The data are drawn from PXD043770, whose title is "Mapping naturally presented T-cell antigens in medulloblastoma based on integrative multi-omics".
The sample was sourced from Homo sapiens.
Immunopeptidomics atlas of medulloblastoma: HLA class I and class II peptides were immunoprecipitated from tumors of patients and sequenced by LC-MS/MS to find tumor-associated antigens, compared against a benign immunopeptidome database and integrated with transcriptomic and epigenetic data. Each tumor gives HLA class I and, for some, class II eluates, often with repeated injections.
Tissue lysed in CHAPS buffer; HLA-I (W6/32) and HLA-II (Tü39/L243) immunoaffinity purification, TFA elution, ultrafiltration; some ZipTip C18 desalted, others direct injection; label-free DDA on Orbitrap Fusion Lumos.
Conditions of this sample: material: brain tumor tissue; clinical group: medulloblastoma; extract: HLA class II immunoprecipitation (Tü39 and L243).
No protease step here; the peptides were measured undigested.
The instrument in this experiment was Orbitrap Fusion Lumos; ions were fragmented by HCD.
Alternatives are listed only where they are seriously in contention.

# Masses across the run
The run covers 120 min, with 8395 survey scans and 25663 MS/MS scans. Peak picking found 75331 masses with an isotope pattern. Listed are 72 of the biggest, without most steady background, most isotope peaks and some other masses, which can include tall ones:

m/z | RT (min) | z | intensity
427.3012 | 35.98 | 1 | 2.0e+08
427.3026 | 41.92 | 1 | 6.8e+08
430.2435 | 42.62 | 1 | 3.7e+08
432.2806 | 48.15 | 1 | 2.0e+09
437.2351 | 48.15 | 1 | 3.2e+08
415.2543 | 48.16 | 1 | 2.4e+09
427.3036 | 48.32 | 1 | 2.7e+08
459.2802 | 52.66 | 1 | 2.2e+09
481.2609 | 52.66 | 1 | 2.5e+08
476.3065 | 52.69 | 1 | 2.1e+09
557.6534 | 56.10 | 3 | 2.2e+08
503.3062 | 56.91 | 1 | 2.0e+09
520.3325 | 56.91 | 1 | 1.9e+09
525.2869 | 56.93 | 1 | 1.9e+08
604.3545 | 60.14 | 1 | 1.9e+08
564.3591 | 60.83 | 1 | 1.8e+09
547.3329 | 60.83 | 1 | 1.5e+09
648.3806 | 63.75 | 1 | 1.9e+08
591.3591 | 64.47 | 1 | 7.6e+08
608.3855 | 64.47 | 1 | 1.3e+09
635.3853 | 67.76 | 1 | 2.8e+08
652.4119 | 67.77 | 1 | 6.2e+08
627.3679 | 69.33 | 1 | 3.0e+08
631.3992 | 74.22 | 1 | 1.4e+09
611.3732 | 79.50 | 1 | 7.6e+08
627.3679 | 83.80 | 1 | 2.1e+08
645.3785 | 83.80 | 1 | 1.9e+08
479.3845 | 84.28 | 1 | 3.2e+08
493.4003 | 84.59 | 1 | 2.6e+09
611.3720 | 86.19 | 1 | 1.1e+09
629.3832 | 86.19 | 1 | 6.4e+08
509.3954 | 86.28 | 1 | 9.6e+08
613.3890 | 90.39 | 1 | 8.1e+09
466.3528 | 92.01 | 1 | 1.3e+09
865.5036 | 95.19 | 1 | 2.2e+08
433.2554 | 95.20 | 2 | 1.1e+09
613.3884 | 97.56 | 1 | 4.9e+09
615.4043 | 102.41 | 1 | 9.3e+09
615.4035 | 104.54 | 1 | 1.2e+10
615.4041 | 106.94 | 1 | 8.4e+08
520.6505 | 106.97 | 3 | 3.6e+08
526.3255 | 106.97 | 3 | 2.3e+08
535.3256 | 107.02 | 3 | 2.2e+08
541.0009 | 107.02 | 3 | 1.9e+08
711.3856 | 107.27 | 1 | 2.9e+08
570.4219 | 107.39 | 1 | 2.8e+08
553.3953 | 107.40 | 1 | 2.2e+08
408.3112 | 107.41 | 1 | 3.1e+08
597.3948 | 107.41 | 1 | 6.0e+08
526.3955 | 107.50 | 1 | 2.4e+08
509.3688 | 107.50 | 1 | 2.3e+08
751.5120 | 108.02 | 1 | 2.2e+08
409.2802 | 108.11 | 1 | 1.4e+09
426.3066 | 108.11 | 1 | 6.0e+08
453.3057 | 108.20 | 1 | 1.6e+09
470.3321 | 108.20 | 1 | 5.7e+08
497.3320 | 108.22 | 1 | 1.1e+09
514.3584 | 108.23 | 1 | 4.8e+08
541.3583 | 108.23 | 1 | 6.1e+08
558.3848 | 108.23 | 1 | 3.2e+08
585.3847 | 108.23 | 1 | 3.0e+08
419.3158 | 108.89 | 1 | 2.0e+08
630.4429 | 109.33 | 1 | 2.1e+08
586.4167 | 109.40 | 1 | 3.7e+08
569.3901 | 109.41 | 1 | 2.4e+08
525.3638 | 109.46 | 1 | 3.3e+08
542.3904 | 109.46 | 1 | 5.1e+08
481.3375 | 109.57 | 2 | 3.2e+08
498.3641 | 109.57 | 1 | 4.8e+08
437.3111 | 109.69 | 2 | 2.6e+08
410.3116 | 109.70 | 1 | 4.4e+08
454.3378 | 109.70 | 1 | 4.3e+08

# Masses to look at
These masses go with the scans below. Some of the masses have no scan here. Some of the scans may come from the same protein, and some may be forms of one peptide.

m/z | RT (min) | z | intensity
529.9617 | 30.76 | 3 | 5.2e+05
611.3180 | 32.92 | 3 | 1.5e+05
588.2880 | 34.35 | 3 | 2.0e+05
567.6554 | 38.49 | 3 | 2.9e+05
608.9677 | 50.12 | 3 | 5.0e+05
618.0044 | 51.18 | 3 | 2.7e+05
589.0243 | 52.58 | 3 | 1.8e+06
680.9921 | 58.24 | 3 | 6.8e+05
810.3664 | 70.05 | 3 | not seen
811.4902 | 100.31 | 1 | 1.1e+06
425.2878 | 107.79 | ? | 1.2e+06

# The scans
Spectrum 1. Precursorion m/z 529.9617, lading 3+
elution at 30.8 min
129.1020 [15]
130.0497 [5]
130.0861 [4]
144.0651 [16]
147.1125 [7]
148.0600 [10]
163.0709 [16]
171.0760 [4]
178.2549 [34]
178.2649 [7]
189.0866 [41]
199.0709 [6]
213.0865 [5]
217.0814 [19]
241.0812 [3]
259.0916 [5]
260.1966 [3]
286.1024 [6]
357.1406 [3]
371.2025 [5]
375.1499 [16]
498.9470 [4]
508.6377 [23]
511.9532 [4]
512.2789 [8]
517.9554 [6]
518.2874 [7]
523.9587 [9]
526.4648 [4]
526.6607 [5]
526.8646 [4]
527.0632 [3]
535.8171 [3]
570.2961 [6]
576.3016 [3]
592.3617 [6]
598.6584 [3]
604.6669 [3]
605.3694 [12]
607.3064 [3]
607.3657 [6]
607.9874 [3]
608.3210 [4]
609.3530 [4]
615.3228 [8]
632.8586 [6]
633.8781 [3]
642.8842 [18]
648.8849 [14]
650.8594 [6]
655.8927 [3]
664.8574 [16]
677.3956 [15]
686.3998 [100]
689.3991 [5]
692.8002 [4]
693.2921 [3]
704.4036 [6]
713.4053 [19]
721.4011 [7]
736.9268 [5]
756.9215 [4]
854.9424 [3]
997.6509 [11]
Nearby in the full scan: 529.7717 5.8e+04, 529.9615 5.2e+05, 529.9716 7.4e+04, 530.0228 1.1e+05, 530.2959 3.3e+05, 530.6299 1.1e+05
Peptide call: DTSTIVRKKALPDSG, near certain
Protein: Striatin (STRN, O43815)
Peak annotations:
| m/z | ion |
|---|---|
| 163.07 | y2 +SG |
| 375.15 | y4 +PD |
| 535.82 | y10++ |
| 592.36 | y11++ +I |
| 642.88 | y12++ +T |
| 686.40 | y13++ +S |
| 736.93 | y14++ +T |
| 217.08 | b2 +DT |
| 607.37 | b11++ |
| 655.89 | b12++ +P |
| 713.41 | b13++ +D |
| 756.92 | b14++ +S |
| 357.14 | y4-H2O |
| 633.88 | y12-H2O++ |
| 677.40 | y13-H2O++ |
| 199.07 | b2-H2O |
| 286.10 | b3-H2O |
| 704.40 | b13-H2O++ |
| 189.09 | a2 |
| 523.96 | precursor-H2O+++ |
| 213.09 | int. PD |

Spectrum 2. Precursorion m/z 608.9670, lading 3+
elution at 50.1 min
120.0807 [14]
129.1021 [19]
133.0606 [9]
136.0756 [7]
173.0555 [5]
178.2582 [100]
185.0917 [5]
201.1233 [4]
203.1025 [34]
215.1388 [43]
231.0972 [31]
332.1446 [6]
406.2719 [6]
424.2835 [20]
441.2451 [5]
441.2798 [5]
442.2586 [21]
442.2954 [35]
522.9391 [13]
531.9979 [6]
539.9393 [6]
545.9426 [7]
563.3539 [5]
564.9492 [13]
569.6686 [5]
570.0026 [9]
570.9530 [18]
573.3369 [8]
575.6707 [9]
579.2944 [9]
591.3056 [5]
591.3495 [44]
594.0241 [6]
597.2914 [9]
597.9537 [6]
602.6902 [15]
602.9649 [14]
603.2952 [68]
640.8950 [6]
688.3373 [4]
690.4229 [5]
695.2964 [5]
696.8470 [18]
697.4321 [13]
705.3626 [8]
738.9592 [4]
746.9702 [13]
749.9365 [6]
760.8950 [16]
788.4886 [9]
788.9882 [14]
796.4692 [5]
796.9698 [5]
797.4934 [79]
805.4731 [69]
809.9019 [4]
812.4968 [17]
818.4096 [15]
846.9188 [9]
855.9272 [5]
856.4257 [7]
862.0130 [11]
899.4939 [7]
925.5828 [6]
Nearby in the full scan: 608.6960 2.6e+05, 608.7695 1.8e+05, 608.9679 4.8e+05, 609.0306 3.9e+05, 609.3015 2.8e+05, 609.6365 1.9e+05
Peptide call: EEIREAFRVFDKDGN, very likely
Protein: Calmodulin-1 (CALM1, P0DP23) (or a close relative)
Peak annotations:
| m/z | ion |
|---|---|
| 133.06 | y1 +N |
| 695.30 | y6 |
| 522.94 | y13+++ |
| 696.85 | b11++ |
| 760.90 | b12++ +K |
| 818.41 | b13++ +D |
| 846.92 | b14++ +G |
| 173.06 | y2-NH3 |
| 688.34 | b11-NH3++ |
| 809.90 | b13-NH3++ |
| 231.10 | a2 |
| 602.96 | precursor-H2O+++ |
| 603.30 | precursor-NH3+++ |
| 120.08 | immonium F |
Apparently also in the isolation window: TETVLRQAIAERIKPV (3+), giving y2 215.14, b3 332.14, y7 812.50, b8 899.49, y8 925.58

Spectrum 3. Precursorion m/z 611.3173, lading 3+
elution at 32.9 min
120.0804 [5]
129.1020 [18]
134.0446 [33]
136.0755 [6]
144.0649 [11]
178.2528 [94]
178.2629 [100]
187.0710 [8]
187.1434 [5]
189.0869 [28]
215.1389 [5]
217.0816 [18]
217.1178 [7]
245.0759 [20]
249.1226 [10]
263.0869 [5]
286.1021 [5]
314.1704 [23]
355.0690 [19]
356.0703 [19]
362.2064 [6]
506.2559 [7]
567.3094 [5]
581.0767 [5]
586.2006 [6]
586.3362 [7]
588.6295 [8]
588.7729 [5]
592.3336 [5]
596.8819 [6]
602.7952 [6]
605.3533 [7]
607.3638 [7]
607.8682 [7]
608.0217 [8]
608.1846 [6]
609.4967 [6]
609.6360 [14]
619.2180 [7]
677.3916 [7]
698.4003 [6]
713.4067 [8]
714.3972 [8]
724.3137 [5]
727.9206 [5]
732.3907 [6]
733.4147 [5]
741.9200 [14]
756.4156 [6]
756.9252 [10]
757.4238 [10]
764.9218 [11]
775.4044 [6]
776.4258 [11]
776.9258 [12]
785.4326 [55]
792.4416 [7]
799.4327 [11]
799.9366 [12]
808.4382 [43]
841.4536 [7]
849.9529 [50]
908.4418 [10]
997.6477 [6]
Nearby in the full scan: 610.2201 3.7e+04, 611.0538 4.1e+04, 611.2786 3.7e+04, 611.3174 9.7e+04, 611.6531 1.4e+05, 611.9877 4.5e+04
Against scan 1, the neutral mass is about 244.07 Da heavier. The peaks in common include that scan's b2, b11++, b13++ and b14++. Moved by the same mass, divided by the ion's charge: that scan's y4 to 619.22 (y6 here), y11++ to 714.40 (y13++ here), y12++ to 764.92 (y14++ here), y13++ to 808.44 (y15++ here).
Peptide call: DTSTIVRKKALPDSGED, near certain
Protein: Striatin (STRN, O43815)
Peak annotations:
| m/z | ion |
|---|---|
| 134.04 | y1 +D |
| 263.09 | y2 +E |
| 619.22 | y6 |
| 714.40 | y13++ |
| 764.92 | y14++ +T |
| 808.44 | y15++ +S |
| 217.08 | b2 +DT |
| 607.36 | b11++ |
| 713.41 | b13++ +PD |
| 756.93 | b14++ +S |
| 785.43 | b15++ +G |
| 849.95 | b16++ +E |
| 245.08 | y2-H2O |
| 756.42 | y14-NH3++ |
| 799.43 | y15-H2O++ |
| 286.10 | b3-H2O |
| 776.43 | b15-H2O++ |
| 776.93 | b15-NH3++ |
| 189.09 | a2 |
| 187.07 | int. GE |
| 187.14 | int. TI-CO |
| 215.14 | int. TI |
| 607.87 | b11++ 13C |
| 757.42 | b14++ 13C |
| 799.94 | y15-H2O++ 13C |

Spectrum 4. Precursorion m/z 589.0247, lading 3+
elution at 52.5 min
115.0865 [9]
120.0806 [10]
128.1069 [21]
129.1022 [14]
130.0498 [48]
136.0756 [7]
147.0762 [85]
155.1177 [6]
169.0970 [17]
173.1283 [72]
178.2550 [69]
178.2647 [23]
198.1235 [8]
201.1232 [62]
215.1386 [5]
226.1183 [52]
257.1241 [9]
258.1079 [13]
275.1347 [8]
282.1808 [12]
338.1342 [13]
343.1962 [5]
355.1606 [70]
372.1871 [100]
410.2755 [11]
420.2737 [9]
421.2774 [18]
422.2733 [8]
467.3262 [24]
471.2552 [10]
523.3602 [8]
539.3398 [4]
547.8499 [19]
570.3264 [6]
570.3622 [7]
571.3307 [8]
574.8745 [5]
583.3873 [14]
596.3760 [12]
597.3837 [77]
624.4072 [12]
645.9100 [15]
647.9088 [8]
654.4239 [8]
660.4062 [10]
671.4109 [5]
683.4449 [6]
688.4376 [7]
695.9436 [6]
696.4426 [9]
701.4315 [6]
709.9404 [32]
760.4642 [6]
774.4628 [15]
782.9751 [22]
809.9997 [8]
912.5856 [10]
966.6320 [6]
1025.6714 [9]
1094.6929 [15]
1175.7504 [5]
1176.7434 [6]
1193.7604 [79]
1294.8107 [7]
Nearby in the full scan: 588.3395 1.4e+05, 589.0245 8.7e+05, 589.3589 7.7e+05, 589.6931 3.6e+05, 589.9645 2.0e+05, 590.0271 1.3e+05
Peptide call: VTPALKLTKTIQVPQQ, very likely
Protein: Polymerase delta-interacting protein 3 (POLDIP3, Q9BY77)
Peak annotations:
| m/z | ion |
|---|---|
| 147.08 | y1 +Q |
| 275.13 | y2 +Q |
| 372.19 | y3 +P |
| 471.26 | y4 +V |
| 782.98 | y14++ |
| 201.12 | b2 +VT |
| 1294.81 | b12 |
| 647.91 | b12++ |
| 810.00 | b15++ +VPQ |
| 130.05 | y1-NH3 |
| 257.12 | y2-H2O |
| 258.11 | y2-NH3 |
| 355.16 | y3-NH3 |
| 774.46 | y14-NH3++ |
| 574.87 | b11-H2O++ |
| 688.44 | b13-H2O++ |
| 173.13 | a2 |
| 169.10 | int. PA |
| 198.12 | int. PQ-CO |
| 215.14 | int. LT |
| 226.12 | int. PQ |
| 282.18 | int. PAL |
| 343.20 | int. TIQ |
| 410.28 | int. PALK |
| 523.36 | int. PALKL |
| 624.41 | int. PALKLT |

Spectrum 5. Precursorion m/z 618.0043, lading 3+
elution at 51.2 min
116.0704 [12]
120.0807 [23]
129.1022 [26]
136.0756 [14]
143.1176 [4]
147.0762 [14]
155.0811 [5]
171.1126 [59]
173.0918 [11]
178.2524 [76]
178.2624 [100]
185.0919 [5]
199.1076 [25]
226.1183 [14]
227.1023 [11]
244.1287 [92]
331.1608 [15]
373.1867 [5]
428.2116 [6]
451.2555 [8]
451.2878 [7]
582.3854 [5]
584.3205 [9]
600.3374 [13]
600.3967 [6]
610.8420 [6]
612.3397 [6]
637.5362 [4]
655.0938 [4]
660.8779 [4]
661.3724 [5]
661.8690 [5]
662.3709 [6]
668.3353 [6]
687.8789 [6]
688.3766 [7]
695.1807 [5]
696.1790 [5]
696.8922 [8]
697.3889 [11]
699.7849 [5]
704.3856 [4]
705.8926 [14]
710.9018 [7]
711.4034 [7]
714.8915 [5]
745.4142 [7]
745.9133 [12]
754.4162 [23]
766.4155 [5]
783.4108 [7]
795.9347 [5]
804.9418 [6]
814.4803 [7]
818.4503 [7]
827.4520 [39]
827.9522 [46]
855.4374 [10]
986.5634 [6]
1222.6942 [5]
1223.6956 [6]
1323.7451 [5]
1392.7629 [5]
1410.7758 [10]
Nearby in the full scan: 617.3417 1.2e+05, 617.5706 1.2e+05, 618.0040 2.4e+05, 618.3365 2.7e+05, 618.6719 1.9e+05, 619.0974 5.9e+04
Peptide call: TPPQFSSVKVIHVTSPQ, near certain
Protein: Protocadherin Fat 1 (FAT1, Q14517)
Peak annotations:
| m/z | ion |
|---|---|
| 147.08 | y1 +Q |
| 244.13 | y2 +P |
| 331.16 | y3 +S |
| 668.34 | y6 +HVT |
| 714.89 | y13++ |
| 827.45 | y15++ +PQ |
| 199.11 | b2 +TP |
| 661.37 | b12++ |
| 710.90 | b13++ +V |
| 804.94 | b15++ +TS |
| 226.12 | y2-H2O |
| 227.10 | y2-NH3 |
| 1410.78 | y13-H2O |
| 705.89 | y13-H2O++ |
| 818.45 | y15-H2O++ |
| 584.32 | b11-NH3++ |
| 795.93 | b15-H2O++ |
| 171.11 | a2 |
| 373.19 | int. PQF |
| 120.08 | immonium F |
| 661.87 | b12++ 13C |
| 662.37 | b12++ 13C2 |
| 711.40 | b13++ 13C |
| 827.95 | y15++ 13C |

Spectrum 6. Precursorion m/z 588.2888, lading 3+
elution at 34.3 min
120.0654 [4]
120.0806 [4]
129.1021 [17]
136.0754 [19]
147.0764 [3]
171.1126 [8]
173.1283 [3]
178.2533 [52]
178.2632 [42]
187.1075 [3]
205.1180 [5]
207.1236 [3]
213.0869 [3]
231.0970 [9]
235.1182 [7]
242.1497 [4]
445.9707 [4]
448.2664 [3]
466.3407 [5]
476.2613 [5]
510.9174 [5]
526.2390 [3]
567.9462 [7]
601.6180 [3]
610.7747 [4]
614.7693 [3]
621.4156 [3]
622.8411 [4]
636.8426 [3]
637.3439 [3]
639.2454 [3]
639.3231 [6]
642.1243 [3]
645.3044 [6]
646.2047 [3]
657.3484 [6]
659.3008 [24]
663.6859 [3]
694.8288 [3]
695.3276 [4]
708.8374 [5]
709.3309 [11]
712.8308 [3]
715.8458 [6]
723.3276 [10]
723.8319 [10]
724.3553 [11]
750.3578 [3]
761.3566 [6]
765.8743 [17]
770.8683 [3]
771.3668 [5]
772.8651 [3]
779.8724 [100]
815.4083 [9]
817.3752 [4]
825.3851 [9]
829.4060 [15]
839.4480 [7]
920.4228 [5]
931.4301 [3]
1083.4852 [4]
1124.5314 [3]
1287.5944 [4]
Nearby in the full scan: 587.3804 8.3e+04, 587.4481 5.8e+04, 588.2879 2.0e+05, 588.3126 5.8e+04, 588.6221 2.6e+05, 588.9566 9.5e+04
Peptide call: IGAPHYYEQTRGGQVS, near certain
Protein: Integrin alpha-X (ITGAX, P20702) (or a close relative)
Peak annotations:
| m/z | ion |
|---|---|
| 205.12 | y2 +VS |
| 1124.53 | y10 |
| 1287.59 | y11 +Y |
| 712.83 | y12++ +H |
| 761.36 | y13++ +P |
| 825.39 | y15++ +GA |
| 171.11 | b2 +IG |
| 242.15 | b3 +A |
| 476.26 | b5 +PH |
| 639.32 | b6 +Y |
| 931.43 | b8 +YE |
| 715.85 | b13++ |
| 779.87 | b14++ +Q |
| 829.41 | b15++ +V |
| 187.11 | y2-H2O |
| 770.87 | b14-H2O++ |
| 448.27 | a5 |
| 136.08 | immonium Y |
| 771.37 | b14-H2O++ 13C |

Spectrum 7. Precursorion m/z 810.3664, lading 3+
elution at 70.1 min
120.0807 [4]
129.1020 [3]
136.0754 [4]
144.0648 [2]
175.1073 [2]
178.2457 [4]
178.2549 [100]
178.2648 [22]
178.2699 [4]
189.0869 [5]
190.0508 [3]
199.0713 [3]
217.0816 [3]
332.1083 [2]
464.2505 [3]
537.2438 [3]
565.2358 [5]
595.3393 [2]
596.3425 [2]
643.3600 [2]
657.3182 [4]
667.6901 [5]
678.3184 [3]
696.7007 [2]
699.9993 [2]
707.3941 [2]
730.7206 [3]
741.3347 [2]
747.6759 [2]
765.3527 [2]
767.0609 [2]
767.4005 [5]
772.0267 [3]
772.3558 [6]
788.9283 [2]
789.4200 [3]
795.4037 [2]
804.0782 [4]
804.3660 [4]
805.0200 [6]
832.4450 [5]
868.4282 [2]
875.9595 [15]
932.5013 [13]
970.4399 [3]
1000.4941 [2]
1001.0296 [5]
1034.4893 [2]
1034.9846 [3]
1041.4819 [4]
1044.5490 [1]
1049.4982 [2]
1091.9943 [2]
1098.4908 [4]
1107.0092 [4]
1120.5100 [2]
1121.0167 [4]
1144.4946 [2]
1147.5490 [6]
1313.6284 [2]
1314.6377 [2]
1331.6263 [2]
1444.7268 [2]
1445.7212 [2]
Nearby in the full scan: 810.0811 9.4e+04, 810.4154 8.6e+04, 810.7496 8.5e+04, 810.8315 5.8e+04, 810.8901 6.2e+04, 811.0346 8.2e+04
Peptide call: DTDSEEEIREAFRVFDKDGNG, very likely
Protein: Calmodulin-1 (CALM1, P0DP23)
Peak annotations:
| m/z | ion |
|---|---|
| 1049.50 | y18++ |
| 700.00 | y18+++ |
| 1107.01 | y19++ +D |
| 772.03 | y20+++ +T |
| 217.08 | b2 +DT |
| 332.11 | b3 +D |
| 970.44 | b16++ |
| 1034.49 | b17++ +K |
| 1091.99 | b18++ +D |
| 1120.51 | b19++ +G |
| 868.43 | y15-NH3++ |
| 1098.49 | y19-NH3++ |
| 199.07 | b2-H2O |
| 189.09 | a2 |
| 804.37 | precursor-H2O+++ |
| 120.08 | immonium F |
| 772.36 | y20+++ 13C |
| 1034.98 | b17++ 13C |
| 1121.02 | b19++ 13C |

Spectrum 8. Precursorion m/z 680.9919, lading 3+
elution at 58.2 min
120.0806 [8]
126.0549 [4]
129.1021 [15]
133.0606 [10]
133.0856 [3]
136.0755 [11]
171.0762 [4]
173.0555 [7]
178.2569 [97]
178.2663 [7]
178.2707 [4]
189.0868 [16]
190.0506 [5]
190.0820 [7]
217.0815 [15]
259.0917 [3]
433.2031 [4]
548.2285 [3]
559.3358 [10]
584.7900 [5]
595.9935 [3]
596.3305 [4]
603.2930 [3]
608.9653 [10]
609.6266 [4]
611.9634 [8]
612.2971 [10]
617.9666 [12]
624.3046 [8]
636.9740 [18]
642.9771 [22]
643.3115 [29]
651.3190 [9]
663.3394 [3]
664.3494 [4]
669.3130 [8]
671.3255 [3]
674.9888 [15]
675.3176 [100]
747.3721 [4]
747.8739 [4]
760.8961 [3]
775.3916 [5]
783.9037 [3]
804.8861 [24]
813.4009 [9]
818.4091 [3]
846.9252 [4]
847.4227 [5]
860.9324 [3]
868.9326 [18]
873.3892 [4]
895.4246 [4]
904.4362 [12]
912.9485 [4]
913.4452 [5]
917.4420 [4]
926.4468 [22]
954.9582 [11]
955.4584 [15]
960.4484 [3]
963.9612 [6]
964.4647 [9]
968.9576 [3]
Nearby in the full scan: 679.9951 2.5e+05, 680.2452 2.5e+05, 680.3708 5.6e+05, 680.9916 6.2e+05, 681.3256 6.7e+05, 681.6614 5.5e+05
Compared with scan 2, this peptide measures about 216.07 Da heavier. Recurring here: that scan's y1. Moved by the same mass, divided by the ion's charge: that scan's b11++ to 804.89 (b13++ here), b12++ to 868.93 (b14++ here), b13++ to 926.45 (b15++ here), b14++ to 954.96 (b16++ here).
Peptide call: SEEEIREAFRVFDKDGN, near certain
Protein: Calmodulin-1 (CALM1, P0DP23)
Peak annotations:
| m/z | ion |
|---|---|
| 133.06 | y1 +N |
| 190.08 | y2 +G |
| 433.20 | y4 +KD |
| 548.23 | y5 +D |
| 584.79 | y10++ |
| 783.90 | y13++ +IRE |
| 912.95 | y15++ +EE |
| 608.97 | y15+++ |
| 217.08 | b2 +SE |
| 873.39 | b7 |
| 624.30 | b10++ +AFR |
| 747.37 | b12++ +VF |
| 804.89 | b13++ +D |
| 868.93 | b14++ +K |
| 926.45 | b15++ +D |
| 954.96 | b16++ +G |
| 173.06 | y2-NH3 |
| 775.39 | y13-NH3++ |
| 904.44 | y15-NH3++ |
| 968.96 | y16-NH3++ |
| 917.44 | b15-H2O++ |
| 189.09 | a2 |
| 674.99 | precursor-H2O+++ |
| 675.32 | precursor-NH3+++ |
| 259.09 | int. EE |
| 120.08 | immonium F |
| 747.87 | b12++ 13C |
| 913.45 | y15++ 13C |
| 955.46 | b16++ 13C |

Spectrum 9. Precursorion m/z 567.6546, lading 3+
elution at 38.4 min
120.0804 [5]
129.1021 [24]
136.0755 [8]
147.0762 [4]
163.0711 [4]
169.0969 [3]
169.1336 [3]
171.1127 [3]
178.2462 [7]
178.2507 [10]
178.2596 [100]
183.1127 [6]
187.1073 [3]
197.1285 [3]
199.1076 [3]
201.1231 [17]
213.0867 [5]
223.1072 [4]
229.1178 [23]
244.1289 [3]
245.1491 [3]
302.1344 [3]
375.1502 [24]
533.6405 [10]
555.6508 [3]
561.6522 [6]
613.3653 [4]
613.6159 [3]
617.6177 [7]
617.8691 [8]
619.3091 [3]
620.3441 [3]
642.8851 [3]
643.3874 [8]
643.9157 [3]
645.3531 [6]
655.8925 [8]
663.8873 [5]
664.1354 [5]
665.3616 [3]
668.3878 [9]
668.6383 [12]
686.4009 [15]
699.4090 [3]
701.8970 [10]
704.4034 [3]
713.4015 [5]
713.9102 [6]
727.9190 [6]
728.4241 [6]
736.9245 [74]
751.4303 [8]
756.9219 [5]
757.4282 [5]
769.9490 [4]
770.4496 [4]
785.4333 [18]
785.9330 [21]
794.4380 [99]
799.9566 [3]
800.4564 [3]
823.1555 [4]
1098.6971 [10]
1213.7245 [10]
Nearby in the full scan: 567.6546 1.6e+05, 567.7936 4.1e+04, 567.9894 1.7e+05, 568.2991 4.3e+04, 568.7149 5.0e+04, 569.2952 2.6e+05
Against scan 1, this peptide measures about 113.08 Da heavier. The peaks in common include scan 1's y2, y4, y12++, y13++ and y14++. Moved by the same mass, divided by the ion's charge: scan 1's b13++ to 769.95 (b14++ here).
Peptide call: IDTSTIVRKKALPDSG, very likely
Protein: Striatin (STRN, O43815)
Peak annotations:
| m/z | ion |
|---|---|
| 163.07 | y2 +SG |
| 375.15 | y4 +PD |
| 642.89 | y12++ |
| 686.40 | y13++ +S |
| 736.92 | y14++ +T |
| 794.44 | y15++ +D |
| 229.12 | b2 +ID |
| 1213.72 | b11 |
| 769.95 | b14++ +LPD |
| 727.92 | y14-H2O++ |
| 785.43 | y15-H2O++ |
| 201.12 | a2 |
| 561.65 | precursor-H2O+++ |
| 213.09 | int. PD |
| 728.42 | y14-H2O++ 13C |
| 770.45 | b14++ 13C |
| 785.93 | y15-H2O++ 13C |

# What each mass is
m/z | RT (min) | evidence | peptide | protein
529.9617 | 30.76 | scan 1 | DTSTIVRKKALPDSG | STRN
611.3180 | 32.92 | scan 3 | DTSTIVRKKALPDSGED | STRN
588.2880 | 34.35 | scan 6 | IGAPHYYEQTRGGQVS | ITGAX (or a close relative)
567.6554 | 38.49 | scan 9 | IDTSTIVRKKALPDSG | STRN
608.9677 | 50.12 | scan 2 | EEIREAFRVFDKDGN | CALM1 (or a close relative)
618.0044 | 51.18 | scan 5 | TPPQFSSVKVIHVTSPQ | FAT1
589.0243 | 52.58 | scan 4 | VTPALKLTKTIQVPQQ | POLDIP3
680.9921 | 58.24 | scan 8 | SEEEIREAFRVFDKDGN | CALM1
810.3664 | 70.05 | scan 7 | DTDSEEEIREAFRVFDKDGNG | CALM1
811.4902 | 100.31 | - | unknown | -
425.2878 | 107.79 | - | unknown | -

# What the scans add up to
- Scans 1, 3 and 9: 3 peptides of Striatin (STRN, O43815). These scans cover residues 261-278 of its 780 residues.
- Scans 2, 7 and 8: 3 peptides of Calmodulin-1 (CALM1, P0DP23). These scans cover residues 79-99 of its 149 residues. 1 of the peptides could also come from a close relative.